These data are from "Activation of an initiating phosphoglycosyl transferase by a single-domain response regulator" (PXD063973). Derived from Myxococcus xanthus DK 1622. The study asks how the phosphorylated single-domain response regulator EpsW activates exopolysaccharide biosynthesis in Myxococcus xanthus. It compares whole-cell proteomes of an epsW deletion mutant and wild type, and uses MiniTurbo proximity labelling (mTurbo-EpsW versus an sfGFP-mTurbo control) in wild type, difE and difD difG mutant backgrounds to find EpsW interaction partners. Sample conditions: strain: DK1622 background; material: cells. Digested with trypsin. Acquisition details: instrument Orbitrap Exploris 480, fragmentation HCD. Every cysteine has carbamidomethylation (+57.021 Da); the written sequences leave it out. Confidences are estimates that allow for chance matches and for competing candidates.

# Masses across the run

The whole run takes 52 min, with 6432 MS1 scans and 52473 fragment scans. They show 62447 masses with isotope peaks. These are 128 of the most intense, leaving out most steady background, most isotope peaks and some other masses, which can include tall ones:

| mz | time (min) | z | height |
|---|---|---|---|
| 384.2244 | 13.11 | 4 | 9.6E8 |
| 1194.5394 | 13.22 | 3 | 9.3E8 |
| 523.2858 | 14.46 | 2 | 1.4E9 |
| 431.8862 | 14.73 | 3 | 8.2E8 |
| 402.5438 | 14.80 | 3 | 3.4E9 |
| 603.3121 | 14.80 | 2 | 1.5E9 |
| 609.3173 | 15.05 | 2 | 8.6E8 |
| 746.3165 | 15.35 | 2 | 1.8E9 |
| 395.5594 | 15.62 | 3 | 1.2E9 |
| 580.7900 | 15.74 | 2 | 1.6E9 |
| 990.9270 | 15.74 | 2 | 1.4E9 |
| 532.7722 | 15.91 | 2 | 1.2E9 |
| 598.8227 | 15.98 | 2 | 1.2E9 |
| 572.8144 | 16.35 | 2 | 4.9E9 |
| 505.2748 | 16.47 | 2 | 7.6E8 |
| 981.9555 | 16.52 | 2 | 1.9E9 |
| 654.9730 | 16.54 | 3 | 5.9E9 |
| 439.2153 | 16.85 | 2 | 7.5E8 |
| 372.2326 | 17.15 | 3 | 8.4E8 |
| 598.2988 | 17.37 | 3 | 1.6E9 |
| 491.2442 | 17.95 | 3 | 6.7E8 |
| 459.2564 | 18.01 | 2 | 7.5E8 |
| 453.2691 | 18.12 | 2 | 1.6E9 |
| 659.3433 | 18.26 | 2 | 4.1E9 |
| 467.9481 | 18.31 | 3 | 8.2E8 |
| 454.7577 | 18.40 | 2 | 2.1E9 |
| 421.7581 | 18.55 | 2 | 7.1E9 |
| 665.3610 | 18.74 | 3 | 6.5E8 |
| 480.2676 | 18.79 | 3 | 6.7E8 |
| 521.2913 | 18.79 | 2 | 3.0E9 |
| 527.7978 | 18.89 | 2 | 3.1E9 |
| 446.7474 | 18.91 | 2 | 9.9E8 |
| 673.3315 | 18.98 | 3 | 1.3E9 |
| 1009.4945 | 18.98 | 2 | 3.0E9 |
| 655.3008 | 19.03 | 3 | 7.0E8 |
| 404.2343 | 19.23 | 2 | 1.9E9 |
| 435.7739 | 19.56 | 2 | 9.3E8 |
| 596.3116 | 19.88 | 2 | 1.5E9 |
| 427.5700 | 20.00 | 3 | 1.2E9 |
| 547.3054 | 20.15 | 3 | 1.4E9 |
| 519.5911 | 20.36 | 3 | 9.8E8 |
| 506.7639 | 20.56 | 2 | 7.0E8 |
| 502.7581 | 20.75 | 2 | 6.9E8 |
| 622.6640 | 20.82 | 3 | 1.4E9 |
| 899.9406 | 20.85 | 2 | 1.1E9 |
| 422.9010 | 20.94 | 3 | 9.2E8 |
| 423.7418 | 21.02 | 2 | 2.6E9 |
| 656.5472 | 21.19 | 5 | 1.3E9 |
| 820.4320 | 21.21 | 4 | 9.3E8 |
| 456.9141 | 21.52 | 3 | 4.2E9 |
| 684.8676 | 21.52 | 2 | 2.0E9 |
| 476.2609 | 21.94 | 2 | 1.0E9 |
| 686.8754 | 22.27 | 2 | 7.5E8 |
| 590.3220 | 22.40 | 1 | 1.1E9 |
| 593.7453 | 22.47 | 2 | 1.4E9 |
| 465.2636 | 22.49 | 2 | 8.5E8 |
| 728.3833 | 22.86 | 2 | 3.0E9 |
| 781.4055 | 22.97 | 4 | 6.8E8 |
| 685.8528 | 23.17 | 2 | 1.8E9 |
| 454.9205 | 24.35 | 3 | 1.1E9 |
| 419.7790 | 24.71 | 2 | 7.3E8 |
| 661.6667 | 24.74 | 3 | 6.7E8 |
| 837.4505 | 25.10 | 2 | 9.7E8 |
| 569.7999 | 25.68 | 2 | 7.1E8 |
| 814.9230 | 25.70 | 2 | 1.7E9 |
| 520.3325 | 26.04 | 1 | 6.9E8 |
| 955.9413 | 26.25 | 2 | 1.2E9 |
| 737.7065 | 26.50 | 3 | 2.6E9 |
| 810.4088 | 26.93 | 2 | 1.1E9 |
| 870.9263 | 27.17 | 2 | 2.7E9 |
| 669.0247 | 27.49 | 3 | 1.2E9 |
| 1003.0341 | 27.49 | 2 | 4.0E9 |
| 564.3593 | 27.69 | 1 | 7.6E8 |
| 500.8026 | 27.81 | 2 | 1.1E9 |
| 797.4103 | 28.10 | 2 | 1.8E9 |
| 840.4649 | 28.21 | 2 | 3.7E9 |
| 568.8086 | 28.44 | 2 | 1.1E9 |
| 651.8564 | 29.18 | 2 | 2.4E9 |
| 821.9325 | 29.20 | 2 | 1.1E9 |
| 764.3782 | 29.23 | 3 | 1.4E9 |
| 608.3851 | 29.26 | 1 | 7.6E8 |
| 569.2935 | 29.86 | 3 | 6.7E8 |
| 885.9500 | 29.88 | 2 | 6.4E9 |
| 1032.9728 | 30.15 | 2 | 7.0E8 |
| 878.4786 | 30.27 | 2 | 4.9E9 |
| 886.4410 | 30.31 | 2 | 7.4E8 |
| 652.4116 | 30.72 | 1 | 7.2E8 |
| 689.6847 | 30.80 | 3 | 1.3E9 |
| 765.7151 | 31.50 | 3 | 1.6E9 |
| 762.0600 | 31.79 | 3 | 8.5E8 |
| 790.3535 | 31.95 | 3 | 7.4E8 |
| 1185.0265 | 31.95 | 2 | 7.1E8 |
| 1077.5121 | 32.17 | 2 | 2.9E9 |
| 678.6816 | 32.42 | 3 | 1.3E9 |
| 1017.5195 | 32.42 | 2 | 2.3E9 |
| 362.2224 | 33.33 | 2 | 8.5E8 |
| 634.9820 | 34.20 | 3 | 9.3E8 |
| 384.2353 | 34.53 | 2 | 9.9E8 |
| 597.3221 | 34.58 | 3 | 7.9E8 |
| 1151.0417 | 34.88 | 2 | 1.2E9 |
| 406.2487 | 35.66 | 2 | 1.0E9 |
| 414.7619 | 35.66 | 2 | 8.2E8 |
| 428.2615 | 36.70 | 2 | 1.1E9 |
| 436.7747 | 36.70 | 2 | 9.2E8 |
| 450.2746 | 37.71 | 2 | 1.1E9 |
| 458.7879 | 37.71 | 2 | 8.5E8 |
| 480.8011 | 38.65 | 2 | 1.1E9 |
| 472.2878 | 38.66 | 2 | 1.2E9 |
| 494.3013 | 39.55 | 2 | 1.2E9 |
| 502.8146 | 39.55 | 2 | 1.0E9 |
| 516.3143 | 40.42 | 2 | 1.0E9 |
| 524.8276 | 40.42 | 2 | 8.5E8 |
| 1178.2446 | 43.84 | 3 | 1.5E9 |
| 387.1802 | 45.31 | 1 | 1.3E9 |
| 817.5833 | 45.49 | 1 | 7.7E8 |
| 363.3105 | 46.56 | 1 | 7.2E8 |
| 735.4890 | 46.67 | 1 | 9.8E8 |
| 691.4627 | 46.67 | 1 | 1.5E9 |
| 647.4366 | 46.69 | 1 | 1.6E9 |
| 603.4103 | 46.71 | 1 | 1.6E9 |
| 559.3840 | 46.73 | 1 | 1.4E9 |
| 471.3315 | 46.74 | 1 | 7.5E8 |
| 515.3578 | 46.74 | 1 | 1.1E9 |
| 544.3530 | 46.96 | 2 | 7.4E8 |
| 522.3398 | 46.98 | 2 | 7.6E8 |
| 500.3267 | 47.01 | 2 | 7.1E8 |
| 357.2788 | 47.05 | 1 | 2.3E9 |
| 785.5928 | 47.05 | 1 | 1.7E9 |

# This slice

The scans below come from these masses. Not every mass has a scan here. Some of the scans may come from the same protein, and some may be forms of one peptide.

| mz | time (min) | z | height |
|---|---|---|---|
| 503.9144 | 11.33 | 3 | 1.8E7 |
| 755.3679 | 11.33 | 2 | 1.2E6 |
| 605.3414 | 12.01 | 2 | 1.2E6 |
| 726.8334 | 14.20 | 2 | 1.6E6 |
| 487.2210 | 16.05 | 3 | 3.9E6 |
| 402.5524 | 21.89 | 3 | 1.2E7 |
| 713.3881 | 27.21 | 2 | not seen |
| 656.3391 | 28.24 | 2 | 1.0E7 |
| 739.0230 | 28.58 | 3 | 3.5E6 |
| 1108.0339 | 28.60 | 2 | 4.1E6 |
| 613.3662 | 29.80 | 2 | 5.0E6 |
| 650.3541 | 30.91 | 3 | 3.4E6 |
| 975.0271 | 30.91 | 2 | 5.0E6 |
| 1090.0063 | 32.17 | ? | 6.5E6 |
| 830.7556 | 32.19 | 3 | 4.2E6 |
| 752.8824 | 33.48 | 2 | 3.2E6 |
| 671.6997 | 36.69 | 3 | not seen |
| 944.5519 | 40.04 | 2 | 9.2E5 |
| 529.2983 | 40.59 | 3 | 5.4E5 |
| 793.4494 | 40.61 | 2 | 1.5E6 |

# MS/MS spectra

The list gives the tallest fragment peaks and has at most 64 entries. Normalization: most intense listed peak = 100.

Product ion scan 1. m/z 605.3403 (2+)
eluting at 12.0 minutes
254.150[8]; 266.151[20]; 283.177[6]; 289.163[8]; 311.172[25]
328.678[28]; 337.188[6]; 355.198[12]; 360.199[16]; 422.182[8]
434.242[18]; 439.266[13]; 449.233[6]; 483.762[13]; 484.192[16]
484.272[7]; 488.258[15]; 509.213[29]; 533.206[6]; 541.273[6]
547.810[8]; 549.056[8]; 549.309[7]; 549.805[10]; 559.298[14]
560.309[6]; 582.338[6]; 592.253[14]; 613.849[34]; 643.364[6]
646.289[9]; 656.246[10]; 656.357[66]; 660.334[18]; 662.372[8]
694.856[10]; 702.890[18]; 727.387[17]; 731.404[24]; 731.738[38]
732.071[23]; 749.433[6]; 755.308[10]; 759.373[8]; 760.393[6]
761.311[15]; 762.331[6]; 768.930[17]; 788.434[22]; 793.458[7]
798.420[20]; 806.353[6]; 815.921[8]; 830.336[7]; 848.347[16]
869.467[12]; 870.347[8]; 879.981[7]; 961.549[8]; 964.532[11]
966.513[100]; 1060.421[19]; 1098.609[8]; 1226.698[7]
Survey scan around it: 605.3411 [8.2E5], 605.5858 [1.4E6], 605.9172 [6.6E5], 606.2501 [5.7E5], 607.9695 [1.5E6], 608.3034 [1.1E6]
What each peak is: no assignments
Rank 1: unidentified

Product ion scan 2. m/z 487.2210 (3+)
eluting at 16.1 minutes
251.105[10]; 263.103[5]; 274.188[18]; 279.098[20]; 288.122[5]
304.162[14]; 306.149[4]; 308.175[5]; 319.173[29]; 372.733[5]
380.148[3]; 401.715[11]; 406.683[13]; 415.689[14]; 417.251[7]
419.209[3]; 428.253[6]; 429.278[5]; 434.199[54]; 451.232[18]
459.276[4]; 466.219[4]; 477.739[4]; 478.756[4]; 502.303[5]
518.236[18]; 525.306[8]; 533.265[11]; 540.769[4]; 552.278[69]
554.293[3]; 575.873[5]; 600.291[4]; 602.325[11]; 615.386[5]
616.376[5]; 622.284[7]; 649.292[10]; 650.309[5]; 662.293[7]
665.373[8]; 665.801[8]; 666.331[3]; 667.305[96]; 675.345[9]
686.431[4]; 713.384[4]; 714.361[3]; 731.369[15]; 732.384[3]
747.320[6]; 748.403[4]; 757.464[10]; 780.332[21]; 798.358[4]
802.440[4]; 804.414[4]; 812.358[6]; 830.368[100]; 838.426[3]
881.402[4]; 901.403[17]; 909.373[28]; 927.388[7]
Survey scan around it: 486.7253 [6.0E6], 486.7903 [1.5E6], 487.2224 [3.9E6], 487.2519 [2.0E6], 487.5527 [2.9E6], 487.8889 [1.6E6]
What each peak is: 319.173 -> y3, 434.199 -> y4, 533.265 -> y5, 622.284 -> y10²⁺, 665.801 -> y11²⁺, 380.148 -> b3, 927.388 -> b7, 518.236 -> b4-H2O, 780.332 -> b6-H2O, 909.373 -> b7-H2O
Rank 1: ESYRFDEVDSGR (secure)
Source protein: tRNA pseudouridine synthase D (truD, Q1D5D5)
Probably mixed in: AAYDTFER, charge 2, m/z 486.72; its peaks: 304.162 -> y2, 451.232 -> y3, 552.278 -> y4, 667.305 -> y5, 830.368 -> y6, 901.403 -> y7

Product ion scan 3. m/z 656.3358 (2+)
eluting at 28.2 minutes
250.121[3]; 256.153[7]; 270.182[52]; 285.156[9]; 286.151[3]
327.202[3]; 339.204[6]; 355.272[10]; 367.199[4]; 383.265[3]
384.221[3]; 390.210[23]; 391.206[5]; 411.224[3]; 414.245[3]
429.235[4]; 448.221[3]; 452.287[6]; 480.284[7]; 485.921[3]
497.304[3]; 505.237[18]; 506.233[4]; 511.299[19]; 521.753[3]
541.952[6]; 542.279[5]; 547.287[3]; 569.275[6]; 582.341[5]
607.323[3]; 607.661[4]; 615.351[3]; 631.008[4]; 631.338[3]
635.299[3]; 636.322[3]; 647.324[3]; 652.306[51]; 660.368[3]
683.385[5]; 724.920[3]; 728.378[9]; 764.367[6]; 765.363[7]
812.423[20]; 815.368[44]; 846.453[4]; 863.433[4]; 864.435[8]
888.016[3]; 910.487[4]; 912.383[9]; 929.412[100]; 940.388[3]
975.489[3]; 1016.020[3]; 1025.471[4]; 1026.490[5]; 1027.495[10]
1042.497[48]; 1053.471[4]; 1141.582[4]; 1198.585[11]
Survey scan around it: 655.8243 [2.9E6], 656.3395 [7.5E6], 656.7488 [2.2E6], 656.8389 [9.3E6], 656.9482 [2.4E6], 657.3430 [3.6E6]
What each peak is: 390.210 -> y3, 505.237 -> y4, 652.306 -> y5, 815.368 -> y6, 929.412 -> y7, 1042.497 -> y8, 521.753 -> y8²⁺, 1198.585 -> y10, 270.182 -> b3, 383.265 -> b4, 497.304 -> b5, 660.368 -> b6, 286.151 -> y2-NH3, 912.383 -> y7-NH3, 1025.471 -> y8-NH3, 480.284 -> b5-NH3, 355.272 -> a4, 327.202 -> int. VIN, 384.221 -> int. GVIN
Rank 1: LGVINYFDSQR (secure)
Source protein: tRNA pseudouridine synthase D (truD, Q1D5D5)
Probably mixed in: RGQGPETTIVHHAAPAPVAASVGVEYTAPAAPR, charge 5, m/z 656.55; its peaks: 414.245 -> y4, 511.299 -> y5, 683.385 -> y7, 846.453 -> y8, 975.489 -> y9

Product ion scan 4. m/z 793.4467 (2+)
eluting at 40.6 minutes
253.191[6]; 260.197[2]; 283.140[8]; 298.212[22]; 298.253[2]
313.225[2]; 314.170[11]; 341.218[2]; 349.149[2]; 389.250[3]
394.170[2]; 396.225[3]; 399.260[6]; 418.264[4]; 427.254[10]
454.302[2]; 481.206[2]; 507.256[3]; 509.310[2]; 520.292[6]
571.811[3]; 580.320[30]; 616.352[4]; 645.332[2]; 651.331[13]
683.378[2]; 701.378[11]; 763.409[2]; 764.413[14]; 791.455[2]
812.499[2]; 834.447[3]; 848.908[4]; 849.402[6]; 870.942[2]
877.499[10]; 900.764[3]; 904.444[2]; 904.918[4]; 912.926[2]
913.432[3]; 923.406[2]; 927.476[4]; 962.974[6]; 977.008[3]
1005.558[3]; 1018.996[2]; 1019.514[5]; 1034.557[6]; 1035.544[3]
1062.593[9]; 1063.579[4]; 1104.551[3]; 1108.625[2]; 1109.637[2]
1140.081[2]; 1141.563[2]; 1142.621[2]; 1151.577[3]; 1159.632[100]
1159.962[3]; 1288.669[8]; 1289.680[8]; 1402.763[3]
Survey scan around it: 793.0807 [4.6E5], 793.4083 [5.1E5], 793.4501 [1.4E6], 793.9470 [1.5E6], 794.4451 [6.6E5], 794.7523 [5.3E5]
What each peak is: 389.250 -> y3, 520.292 -> y4, 651.331 -> y5, 764.413 -> y6, 877.499 -> y7, 1005.558 -> y8, 1159.632 -> y10, 580.320 -> y10²⁺, 1288.669 -> y11, 701.378 -> y12²⁺, 298.212 -> b3, 427.254 -> b4, 571.811 -> y10-NH3²⁺, 399.260 -> a4, 283.140 -> int. PGQ, 314.170 -> int. ALE, 396.225 -> int. PGQL, 509.310 -> int. PGQLL, 1289.680 -> y11 13C
Rank 1: IALEPGQLLMMTIR (secure)
Source protein: Oxidoreductase alpha (Molybdopterin) subunit (MXAN_4341, Q1D4A9)

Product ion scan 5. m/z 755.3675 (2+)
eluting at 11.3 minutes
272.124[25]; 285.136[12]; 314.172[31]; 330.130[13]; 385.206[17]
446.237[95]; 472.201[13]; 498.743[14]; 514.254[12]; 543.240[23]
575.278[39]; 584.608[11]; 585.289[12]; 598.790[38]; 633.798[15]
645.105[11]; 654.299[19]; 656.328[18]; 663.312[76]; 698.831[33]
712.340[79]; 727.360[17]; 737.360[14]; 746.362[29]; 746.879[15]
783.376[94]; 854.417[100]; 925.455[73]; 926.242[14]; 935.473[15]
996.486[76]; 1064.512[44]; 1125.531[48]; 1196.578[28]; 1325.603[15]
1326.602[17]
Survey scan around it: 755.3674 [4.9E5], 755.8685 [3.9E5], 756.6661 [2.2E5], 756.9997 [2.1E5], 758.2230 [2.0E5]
What each peak is: 446.237 -> y4, 575.278 -> y5, 712.340 -> y6, 783.376 -> y7, 854.417 -> y8, 925.455 -> y9, 996.486 -> y10, 498.743 -> y10²⁺, 1125.531 -> y11, 1196.578 -> y12, 598.790 -> y12²⁺, 1325.603 -> y13, 663.312 -> y13²⁺, 698.831 -> y14²⁺, 314.172 -> b3, 385.206 -> b4, 514.254 -> b5, 585.289 -> b6, 656.328 -> b7, 727.360 -> b8, 935.473 -> b10, 1064.512 -> b11, 654.299 -> y13-H2O²⁺, 746.362 -> precursor-H2O²⁺, 272.124 -> int. AEA, 330.130 -> int. EAE, 1326.602 -> y13 13C
Rank 1: LAEAEAAAAHEPSSR (secure)
Source protein: tRNA pseudouridine synthase D (truD, Q1D5D5)

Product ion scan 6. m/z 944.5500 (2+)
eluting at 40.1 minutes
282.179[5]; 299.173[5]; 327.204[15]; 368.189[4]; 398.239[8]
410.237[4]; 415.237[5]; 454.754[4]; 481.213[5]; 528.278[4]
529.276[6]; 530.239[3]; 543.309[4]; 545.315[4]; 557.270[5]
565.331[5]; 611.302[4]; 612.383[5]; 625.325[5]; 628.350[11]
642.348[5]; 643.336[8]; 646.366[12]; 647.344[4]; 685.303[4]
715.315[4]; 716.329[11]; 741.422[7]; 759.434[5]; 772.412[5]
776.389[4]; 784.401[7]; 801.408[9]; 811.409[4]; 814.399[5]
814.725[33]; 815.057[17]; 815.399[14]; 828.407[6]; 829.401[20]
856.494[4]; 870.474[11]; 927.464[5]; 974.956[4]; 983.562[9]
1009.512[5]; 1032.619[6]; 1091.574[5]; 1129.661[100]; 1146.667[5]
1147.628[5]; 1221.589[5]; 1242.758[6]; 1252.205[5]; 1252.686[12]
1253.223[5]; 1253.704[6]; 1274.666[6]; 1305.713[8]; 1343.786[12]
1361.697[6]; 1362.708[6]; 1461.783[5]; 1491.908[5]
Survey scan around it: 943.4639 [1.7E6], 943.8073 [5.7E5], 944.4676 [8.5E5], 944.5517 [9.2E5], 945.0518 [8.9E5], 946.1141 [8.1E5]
What each peak is: 1032.619 -> y10, 1129.661 -> y11, 565.331 -> y11²⁺, 1242.758 -> y12, 1343.786 -> y13, 327.204 -> b3, 398.239 -> b4, 545.315 -> b5, 646.366 -> b6, 759.434 -> b7, 856.494 -> b8, 528.278 -> b5-NH3, 628.350 -> b6-H2O, 741.422 -> b7-H2O, 299.173 -> int. NIA, 557.270 -> int. PPGAYA
Rank 1: VNIAFTLPPGAYATLVIK (probable)
Source protein: tRNA pseudouridine synthase D (truD, Q1D5D5)

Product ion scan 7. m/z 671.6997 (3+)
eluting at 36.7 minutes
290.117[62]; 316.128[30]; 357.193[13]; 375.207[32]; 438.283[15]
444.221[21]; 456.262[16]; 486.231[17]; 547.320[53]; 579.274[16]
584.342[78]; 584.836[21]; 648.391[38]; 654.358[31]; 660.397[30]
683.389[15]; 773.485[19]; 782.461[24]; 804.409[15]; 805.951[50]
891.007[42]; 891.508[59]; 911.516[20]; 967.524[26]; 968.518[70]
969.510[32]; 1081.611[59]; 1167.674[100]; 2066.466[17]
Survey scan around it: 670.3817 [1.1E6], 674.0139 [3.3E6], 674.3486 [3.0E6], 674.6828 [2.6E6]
What each peak is: 547.320 -> y5, 660.397 -> y6, 773.485 -> y7, 1167.674 -> y11, 584.342 -> y11²⁺, 648.391 -> y12²⁺, 805.951 -> y14²⁺, 891.007 -> y16²⁺, 290.117 -> b3, 316.128 -> int. WE, 357.193 -> int. GIW, 891.508 -> y16²⁺ 13C
Rank 1: TMGIWEKPPEALLTALSR (probable)
Source protein: Oxidoreductase alpha (Molybdopterin) subunit (MXAN_4341, Q1D4A9)

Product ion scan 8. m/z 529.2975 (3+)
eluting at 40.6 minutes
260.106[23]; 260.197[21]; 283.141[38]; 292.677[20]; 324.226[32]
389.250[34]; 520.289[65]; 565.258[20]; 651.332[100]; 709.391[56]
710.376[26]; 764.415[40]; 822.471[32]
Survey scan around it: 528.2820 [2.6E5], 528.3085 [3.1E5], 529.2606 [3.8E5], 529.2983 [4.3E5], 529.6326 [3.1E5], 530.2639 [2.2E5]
The same neutral mass as scan 4, at another charge and at about the same time. Recurring here: scan 4's y3, y4, y5 and y6.
What each peak is: 389.250 -> y3, 520.289 -> y4, 651.332 -> y5, 764.415 -> y6, 709.391 -> b7, 822.471 -> b8, 283.141 -> int. PGQ
Rank 1: IALEPGQLLMMTIR (probable)
Source protein: Oxidoreductase alpha (Molybdopterin) subunit (MXAN_4341, Q1D4A9)

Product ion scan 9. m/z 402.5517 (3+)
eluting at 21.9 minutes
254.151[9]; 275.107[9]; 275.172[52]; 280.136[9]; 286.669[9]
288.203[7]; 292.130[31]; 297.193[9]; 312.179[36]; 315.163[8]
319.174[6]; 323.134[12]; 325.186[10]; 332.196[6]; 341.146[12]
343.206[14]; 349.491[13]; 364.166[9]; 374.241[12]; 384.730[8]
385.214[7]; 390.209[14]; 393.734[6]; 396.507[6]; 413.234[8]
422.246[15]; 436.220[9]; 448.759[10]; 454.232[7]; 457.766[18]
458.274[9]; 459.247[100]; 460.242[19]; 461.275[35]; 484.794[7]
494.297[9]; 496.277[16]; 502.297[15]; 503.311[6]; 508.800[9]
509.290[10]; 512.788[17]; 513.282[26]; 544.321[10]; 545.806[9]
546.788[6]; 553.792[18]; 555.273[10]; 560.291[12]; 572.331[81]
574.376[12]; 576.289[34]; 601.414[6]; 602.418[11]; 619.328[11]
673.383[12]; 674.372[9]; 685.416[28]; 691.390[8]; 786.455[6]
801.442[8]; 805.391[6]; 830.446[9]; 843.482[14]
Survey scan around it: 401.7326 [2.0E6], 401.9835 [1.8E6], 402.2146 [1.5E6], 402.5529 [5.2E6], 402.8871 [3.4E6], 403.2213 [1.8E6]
What each peak is: 312.179 -> y2, 459.247 -> y3, 572.331 -> y4, 286.669 -> y4²⁺, 685.416 -> y5, 786.455 -> y6, 393.734 -> y6²⁺, 843.482 -> y7, 422.246 -> y7²⁺, 457.766 -> y8²⁺, 292.130 -> b2, 384.730 -> y6-H2O²⁺, 448.759 -> y8-H2O²⁺, 512.788 -> y9-H2O²⁺, 513.282 -> y9-NH3²⁺, 275.107 -> b2-NH3
Rank 1: YQAGTLLFHR (secure)
Source protein: tRNA pseudouridine synthase D (truD, Q1D5D5)

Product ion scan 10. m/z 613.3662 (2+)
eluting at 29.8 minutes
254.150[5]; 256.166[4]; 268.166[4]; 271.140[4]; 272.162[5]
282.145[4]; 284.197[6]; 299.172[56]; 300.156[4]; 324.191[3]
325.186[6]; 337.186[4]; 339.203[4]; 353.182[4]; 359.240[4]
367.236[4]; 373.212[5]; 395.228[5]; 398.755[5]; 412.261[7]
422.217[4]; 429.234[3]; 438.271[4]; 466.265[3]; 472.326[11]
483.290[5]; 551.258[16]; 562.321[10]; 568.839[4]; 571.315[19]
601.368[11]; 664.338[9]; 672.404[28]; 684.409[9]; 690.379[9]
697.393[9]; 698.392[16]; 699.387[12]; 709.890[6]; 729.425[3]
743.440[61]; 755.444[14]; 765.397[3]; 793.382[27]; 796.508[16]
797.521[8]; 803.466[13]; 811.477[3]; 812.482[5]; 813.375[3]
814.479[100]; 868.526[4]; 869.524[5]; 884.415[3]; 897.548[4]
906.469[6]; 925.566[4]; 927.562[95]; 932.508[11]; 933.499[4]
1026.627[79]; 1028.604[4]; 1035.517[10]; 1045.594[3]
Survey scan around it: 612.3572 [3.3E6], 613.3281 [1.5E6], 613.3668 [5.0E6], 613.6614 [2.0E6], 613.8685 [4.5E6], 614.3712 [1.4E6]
What each peak is: 359.240 -> y3, 472.326 -> y4, 601.368 -> y5, 672.404 -> y6, 743.440 -> y7, 814.479 -> y8, 927.562 -> y9, 1026.627 -> y10, 299.172 -> b3, 483.290 -> b5, 568.839 -> y11-H2O²⁺, 282.145 -> b3-NH3, 395.228 -> b4-NH3, 466.265 -> b5-NH3, 256.166 -> int. LAA, 284.197 -> int. VLA
Rank 1: AQVLAAAEILAR (secure)
Source protein: Oxidoreductase alpha (Molybdopterin) subunit (MXAN_4341, Q1D4A9)

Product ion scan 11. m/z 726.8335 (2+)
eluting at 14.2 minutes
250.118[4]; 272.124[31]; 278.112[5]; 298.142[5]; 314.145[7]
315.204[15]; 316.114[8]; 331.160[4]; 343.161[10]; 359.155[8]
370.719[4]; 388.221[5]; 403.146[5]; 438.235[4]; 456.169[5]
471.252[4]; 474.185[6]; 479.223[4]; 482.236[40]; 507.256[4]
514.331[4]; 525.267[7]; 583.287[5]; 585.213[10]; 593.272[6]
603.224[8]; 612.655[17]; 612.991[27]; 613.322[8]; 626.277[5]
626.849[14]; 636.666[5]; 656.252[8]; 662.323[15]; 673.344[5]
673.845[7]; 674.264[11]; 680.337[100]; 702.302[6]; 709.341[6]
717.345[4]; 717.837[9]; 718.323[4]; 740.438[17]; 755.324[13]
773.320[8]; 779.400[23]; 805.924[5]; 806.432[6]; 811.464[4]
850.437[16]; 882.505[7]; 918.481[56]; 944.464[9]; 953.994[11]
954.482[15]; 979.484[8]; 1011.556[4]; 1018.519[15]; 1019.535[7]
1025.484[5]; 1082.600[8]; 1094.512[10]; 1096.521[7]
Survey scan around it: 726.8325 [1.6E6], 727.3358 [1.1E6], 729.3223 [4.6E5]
What each peak is: 314.145 -> y3, 482.236 -> y5, 583.287 -> y6, 680.337 -> y7, 779.400 -> y8, 850.437 -> y9, 979.484 -> y10, 1094.512 -> y11, 359.155 -> b4, 474.185 -> b5, 603.224 -> b6, 674.264 -> b7, 773.320 -> b8, 662.323 -> y7-H2O, 456.169 -> b5-H2O, 585.213 -> b6-H2O, 656.252 -> b7-H2O, 755.324 -> b8-H2O, 331.160 -> a4, 717.837 -> precursor-H2O²⁺, 718.323 -> precursor-NH3²⁺, 316.114 -> int. DEA, 403.146 -> int. TGED, 438.235 -> int. PTPAA, 525.267 -> int. PTPAAS
Rank 1: ATGEDEAVPTPAASH (secure)
Source protein: Efflux transporter, HAE1 family, inner membrane component (MXAN_5032, Q1D2D6)

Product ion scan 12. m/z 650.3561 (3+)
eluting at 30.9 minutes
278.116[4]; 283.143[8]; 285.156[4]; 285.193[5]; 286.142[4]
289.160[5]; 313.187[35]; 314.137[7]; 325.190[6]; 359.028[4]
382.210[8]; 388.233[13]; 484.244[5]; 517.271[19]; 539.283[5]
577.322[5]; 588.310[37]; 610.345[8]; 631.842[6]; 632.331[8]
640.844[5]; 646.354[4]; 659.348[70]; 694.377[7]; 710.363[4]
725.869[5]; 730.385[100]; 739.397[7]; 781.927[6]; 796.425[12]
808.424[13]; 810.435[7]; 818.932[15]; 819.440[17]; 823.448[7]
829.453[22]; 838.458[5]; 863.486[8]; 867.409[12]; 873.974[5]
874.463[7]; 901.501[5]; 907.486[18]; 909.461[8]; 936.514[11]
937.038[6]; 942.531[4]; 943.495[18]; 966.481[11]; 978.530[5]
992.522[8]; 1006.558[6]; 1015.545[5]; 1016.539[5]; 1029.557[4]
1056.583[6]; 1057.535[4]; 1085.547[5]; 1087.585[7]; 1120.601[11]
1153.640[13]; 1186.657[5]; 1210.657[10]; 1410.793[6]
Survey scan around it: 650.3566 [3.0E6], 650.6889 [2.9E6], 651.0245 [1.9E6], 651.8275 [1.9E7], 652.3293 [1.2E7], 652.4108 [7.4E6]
What each peak is: 289.160 -> y2, 388.233 -> y3, 517.271 -> y4, 588.310 -> y5, 659.348 -> y6, 730.385 -> y7, 829.453 -> y8, 943.495 -> y9, 1056.583 -> y10, 1153.640 -> y11, 577.322 -> y11²⁺, 1210.657 -> y12, 818.932 -> y16²⁺, 313.187 -> b3, 539.283 -> b5, 739.397 -> b7, 796.425 -> b8, 1006.558 -> b10, 1120.601 -> b11, 286.142 -> y5-NH3²⁺, 810.435 -> y16-NH3²⁺, 874.463 -> y17-NH3²⁺, 285.193 -> a3, 285.156 -> int. NVA, 314.137 -> int. PES, 325.190 -> int. PLN, 382.210 -> int. GPLN, 484.244 -> int. PESLG, 819.440 -> y16²⁺ 13C
Rank 1: ALQPESLGPLNVAAAEVNR (secure)
Source protein: tRNA pseudouridine synthase D (truD, Q1D5D5)

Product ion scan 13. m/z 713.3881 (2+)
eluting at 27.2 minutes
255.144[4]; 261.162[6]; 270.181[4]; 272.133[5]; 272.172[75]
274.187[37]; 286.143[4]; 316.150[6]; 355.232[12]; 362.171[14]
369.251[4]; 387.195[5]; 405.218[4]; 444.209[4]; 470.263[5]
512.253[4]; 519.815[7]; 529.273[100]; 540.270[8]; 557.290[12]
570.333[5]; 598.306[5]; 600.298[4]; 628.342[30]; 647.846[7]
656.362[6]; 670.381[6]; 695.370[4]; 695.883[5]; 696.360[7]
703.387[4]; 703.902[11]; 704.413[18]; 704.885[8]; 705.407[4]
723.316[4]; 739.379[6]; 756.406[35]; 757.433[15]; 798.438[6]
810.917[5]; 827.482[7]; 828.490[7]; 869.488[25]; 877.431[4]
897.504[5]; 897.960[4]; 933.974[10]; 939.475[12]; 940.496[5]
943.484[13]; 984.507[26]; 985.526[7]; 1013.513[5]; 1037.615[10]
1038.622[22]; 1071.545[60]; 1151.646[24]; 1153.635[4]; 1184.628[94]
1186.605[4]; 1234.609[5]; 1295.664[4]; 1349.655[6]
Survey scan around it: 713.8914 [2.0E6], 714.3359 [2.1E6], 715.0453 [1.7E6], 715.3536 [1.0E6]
What each peak is: 529.273 -> y5, 628.342 -> y6, 756.406 -> y7, 869.488 -> y8, 984.507 -> y9, 1071.545 -> y10, 1184.628 -> y11, 355.232 -> b3, 557.290 -> b5, 670.381 -> b6, 798.438 -> b7, 897.504 -> b8, 512.253 -> y5-NH3, 739.379 -> y7-NH3, 1295.664 -> y12-NH3, 647.846 -> y12-H2O²⁺, 540.270 -> b5-NH3, 1234.609 -> b12-NH3, 704.885 -> precursor-NH3²⁺, 316.150 -> int. LSD, 444.209 -> int. QLSD
Rank 1: LQLSDLQVPGAER (secure)
Source protein: tRNA pseudouridine synthase D (truD, Q1D5D5)

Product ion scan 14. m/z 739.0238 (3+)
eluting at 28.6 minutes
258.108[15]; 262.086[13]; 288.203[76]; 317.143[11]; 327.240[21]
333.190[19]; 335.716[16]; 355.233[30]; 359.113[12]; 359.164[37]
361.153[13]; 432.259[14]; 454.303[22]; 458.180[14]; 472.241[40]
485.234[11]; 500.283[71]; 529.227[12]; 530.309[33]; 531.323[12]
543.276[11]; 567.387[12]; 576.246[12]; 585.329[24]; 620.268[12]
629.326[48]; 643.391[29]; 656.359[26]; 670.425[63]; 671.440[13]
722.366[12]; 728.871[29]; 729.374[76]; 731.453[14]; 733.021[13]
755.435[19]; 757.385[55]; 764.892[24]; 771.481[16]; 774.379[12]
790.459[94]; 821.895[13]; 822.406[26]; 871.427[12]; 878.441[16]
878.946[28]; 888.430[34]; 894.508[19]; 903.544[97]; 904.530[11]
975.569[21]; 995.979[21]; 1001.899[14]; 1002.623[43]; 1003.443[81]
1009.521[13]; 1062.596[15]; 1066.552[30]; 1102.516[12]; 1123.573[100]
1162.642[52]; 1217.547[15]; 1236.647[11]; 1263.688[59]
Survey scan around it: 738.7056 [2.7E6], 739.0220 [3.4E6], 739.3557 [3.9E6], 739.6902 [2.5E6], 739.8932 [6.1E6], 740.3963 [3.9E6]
What each peak is: 288.203 -> y2, 500.283 -> y4, 629.326 -> y5, 757.385 -> y6, 888.430 -> y7, 1003.443 -> y8, 1102.516 -> y9, 1217.547 -> y10, 472.241 -> b4, 585.329 -> b5, 656.359 -> b6, 755.435 -> b7, 733.021 -> precursor-H2O³⁺
Rank 1: TEQIIAVDGADVDMQEPDLR (secure)
Source protein: tRNA pseudouridine synthase D (truD, Q1D5D5)
Probably mixed in: LGALGGDYSLVVSAR, charge 2, m/z 739.40; its peaks: 333.190 -> y3, 355.233 -> b4, 432.259 -> y4, 531.323 -> y5, 894.508 -> y8, 1066.552 -> y10, 1123.573 -> y11

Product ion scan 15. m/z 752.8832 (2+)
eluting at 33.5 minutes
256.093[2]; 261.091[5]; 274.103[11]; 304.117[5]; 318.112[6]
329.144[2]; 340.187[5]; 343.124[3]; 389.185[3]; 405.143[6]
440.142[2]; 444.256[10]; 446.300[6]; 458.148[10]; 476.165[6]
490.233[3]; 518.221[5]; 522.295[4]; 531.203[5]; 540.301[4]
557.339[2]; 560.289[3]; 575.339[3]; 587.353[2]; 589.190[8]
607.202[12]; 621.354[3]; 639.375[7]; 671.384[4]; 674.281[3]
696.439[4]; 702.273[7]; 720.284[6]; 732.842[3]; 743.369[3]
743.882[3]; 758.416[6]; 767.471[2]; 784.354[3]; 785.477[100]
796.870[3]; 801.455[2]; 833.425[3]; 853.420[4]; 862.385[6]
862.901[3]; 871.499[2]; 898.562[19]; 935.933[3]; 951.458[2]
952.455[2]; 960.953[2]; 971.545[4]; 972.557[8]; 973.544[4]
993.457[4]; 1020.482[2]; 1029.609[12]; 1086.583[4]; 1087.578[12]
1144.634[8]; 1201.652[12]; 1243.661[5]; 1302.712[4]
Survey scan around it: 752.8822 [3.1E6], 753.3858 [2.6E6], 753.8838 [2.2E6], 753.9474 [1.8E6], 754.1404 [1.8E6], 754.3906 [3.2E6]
What each peak is: 446.300 -> y4, 575.339 -> y5, 785.477 -> y7, 898.562 -> y8, 1029.609 -> y9, 1144.634 -> y10, 1201.652 -> y11, 1302.712 -> y12, 304.117 -> b3, 476.165 -> b5, 607.202 -> b6, 720.284 -> b7, 557.339 -> y5-H2O, 767.471 -> y7-H2O, 343.124 -> b4-H2O, 458.148 -> b5-H2O, 589.190 -> b6-H2O, 702.273 -> b7-H2O, 743.882 -> precursor-H2O²⁺, 256.093 -> int. DTG-H2O, 274.103 -> int. DTG, 340.187 -> int. PLE, 405.143 -> int. TGDM, 540.301 -> int. PLESL, 639.375 -> int. PLESLV
Rank 1: SDTGDMIPLESLVK (secure)
Source protein: Efflux transporter, HAE1 family, inner membrane component (MXAN_5032, Q1D2D6)

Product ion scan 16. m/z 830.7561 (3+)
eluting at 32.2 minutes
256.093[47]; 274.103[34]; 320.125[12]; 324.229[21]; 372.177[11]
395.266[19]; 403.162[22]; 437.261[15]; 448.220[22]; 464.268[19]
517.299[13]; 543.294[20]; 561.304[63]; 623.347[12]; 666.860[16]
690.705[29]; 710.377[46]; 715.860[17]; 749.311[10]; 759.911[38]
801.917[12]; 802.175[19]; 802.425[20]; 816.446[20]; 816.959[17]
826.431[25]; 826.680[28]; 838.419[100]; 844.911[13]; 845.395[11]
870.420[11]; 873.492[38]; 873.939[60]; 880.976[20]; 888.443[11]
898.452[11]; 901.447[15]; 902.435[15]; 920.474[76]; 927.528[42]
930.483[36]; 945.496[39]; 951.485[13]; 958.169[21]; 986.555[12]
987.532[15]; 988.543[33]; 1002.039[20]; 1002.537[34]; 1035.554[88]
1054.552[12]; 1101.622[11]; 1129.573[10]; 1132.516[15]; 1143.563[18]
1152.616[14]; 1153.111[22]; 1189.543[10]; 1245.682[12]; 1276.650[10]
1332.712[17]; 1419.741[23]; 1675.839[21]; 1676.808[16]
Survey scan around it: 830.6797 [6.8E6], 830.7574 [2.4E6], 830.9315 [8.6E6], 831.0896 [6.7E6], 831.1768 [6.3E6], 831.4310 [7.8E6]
What each peak is: 927.528 -> y8, 464.268 -> y8²⁺, 1129.573 -> y10, 1276.650 -> y11, 1675.839 -> y15, 838.419 -> y15²⁺, 873.939 -> y16²⁺, 930.483 -> y17²⁺, 1035.554 -> y19²⁺, 274.103 -> b3, 256.093 -> b3-H2O, 403.162 -> b4-H2O, 324.229 -> int. PLL, 395.266 -> int. PLLA
Rank 1: DASFPLLAPNSTFSDPKVEEAVR (probable)
Source protein: tRNA pseudouridine synthase D (truD, Q1D5D5)
Probably mixed in: DGFKLPDETEGKIEELVSSGSIDSIRPTATK, charge 4, m/z 830.68; its peaks: 320.125 -> b3, 448.220 -> b4, 517.299 -> y5, 561.304 -> b5, 988.543 -> y9, 1101.622 -> y10, 1132.516 -> b10, 1189.543 -> b11, 1245.682 -> y12, 1332.712 -> y13, 1419.741 -> y14

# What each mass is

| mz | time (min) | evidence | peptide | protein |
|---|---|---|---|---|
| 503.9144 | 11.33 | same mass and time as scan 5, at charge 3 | LAEAEAAAAHEPSSR | truD |
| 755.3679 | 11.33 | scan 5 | LAEAEAAAAHEPSSR | truD |
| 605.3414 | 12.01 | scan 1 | unassigned | - |
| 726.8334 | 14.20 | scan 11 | ATGEDEAVPTPAASH | Efflux transporter, HAE1 family, inner membrane component (Q1D2D6) |
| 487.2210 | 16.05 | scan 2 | ESYRFDEVDSGR | truD |
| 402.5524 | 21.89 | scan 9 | YQAGTLLFHR | truD |
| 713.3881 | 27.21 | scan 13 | LQLSDLQVPGAER | truD |
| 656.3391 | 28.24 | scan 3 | LGVINYFDSQR | truD |
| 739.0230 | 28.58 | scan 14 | TEQIIAVDGADVDMQEPDLR | truD |
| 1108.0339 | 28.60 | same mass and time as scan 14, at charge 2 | TEQIIAVDGADVDMQEPDLR | truD |
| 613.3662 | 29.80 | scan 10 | AQVLAAAEILAR | Oxidoreductase alpha (Molybdopterin) subunit (Q1D4A9) |
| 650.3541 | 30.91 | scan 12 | ALQPESLGPLNVAAAEVNR | truD |
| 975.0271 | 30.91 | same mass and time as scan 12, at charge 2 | ALQPESLGPLNVAAAEVNR | truD |
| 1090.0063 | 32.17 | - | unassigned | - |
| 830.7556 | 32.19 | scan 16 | DASFPLLAPNSTFSDPKVEEAVR | truD |
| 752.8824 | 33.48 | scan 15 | SDTGDMIPLESLVK | Efflux transporter, HAE1 family, inner membrane component (Q1D2D6) |
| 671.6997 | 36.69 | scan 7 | TMGIWEKPPEALLTALSR | Oxidoreductase alpha (Molybdopterin) subunit (Q1D4A9) |
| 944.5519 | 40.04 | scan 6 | VNIAFTLPPGAYATLVIK | truD |
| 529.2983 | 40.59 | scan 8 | IALEPGQLLMMTIR | Oxidoreductase alpha (Molybdopterin) subunit (Q1D4A9) |
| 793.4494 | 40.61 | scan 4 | IALEPGQLLMMTIR | Oxidoreductase alpha (Molybdopterin) subunit (Q1D4A9) |

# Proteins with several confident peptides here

- Scans 2, 3, 5, 6, 9, 12, 13, 14 and 16: 9 peptides of tRNA pseudouridine synthase D (truD, Q1D5D5). These scans cover residues 14-25, 68-87, 114-143, 268-277, 289-311, 319-331, 366-383 and 406-420 of its 544 residues.
- Scans 4, 7, 8 and 10: 3 peptides of Oxidoreductase alpha (Molybdopterin) subunit (MXAN_4341, Q1D4A9). These scans cover residues 373-384, 440-457 and 660-673 of its 792 residues.
- Scans 11 and 15: 2 peptides of Efflux transporter, HAE1 family, inner membrane component (MXAN_5032, Q1D2D6). These scans cover residues 788-801 and 1034-1048 of its 1048 residues.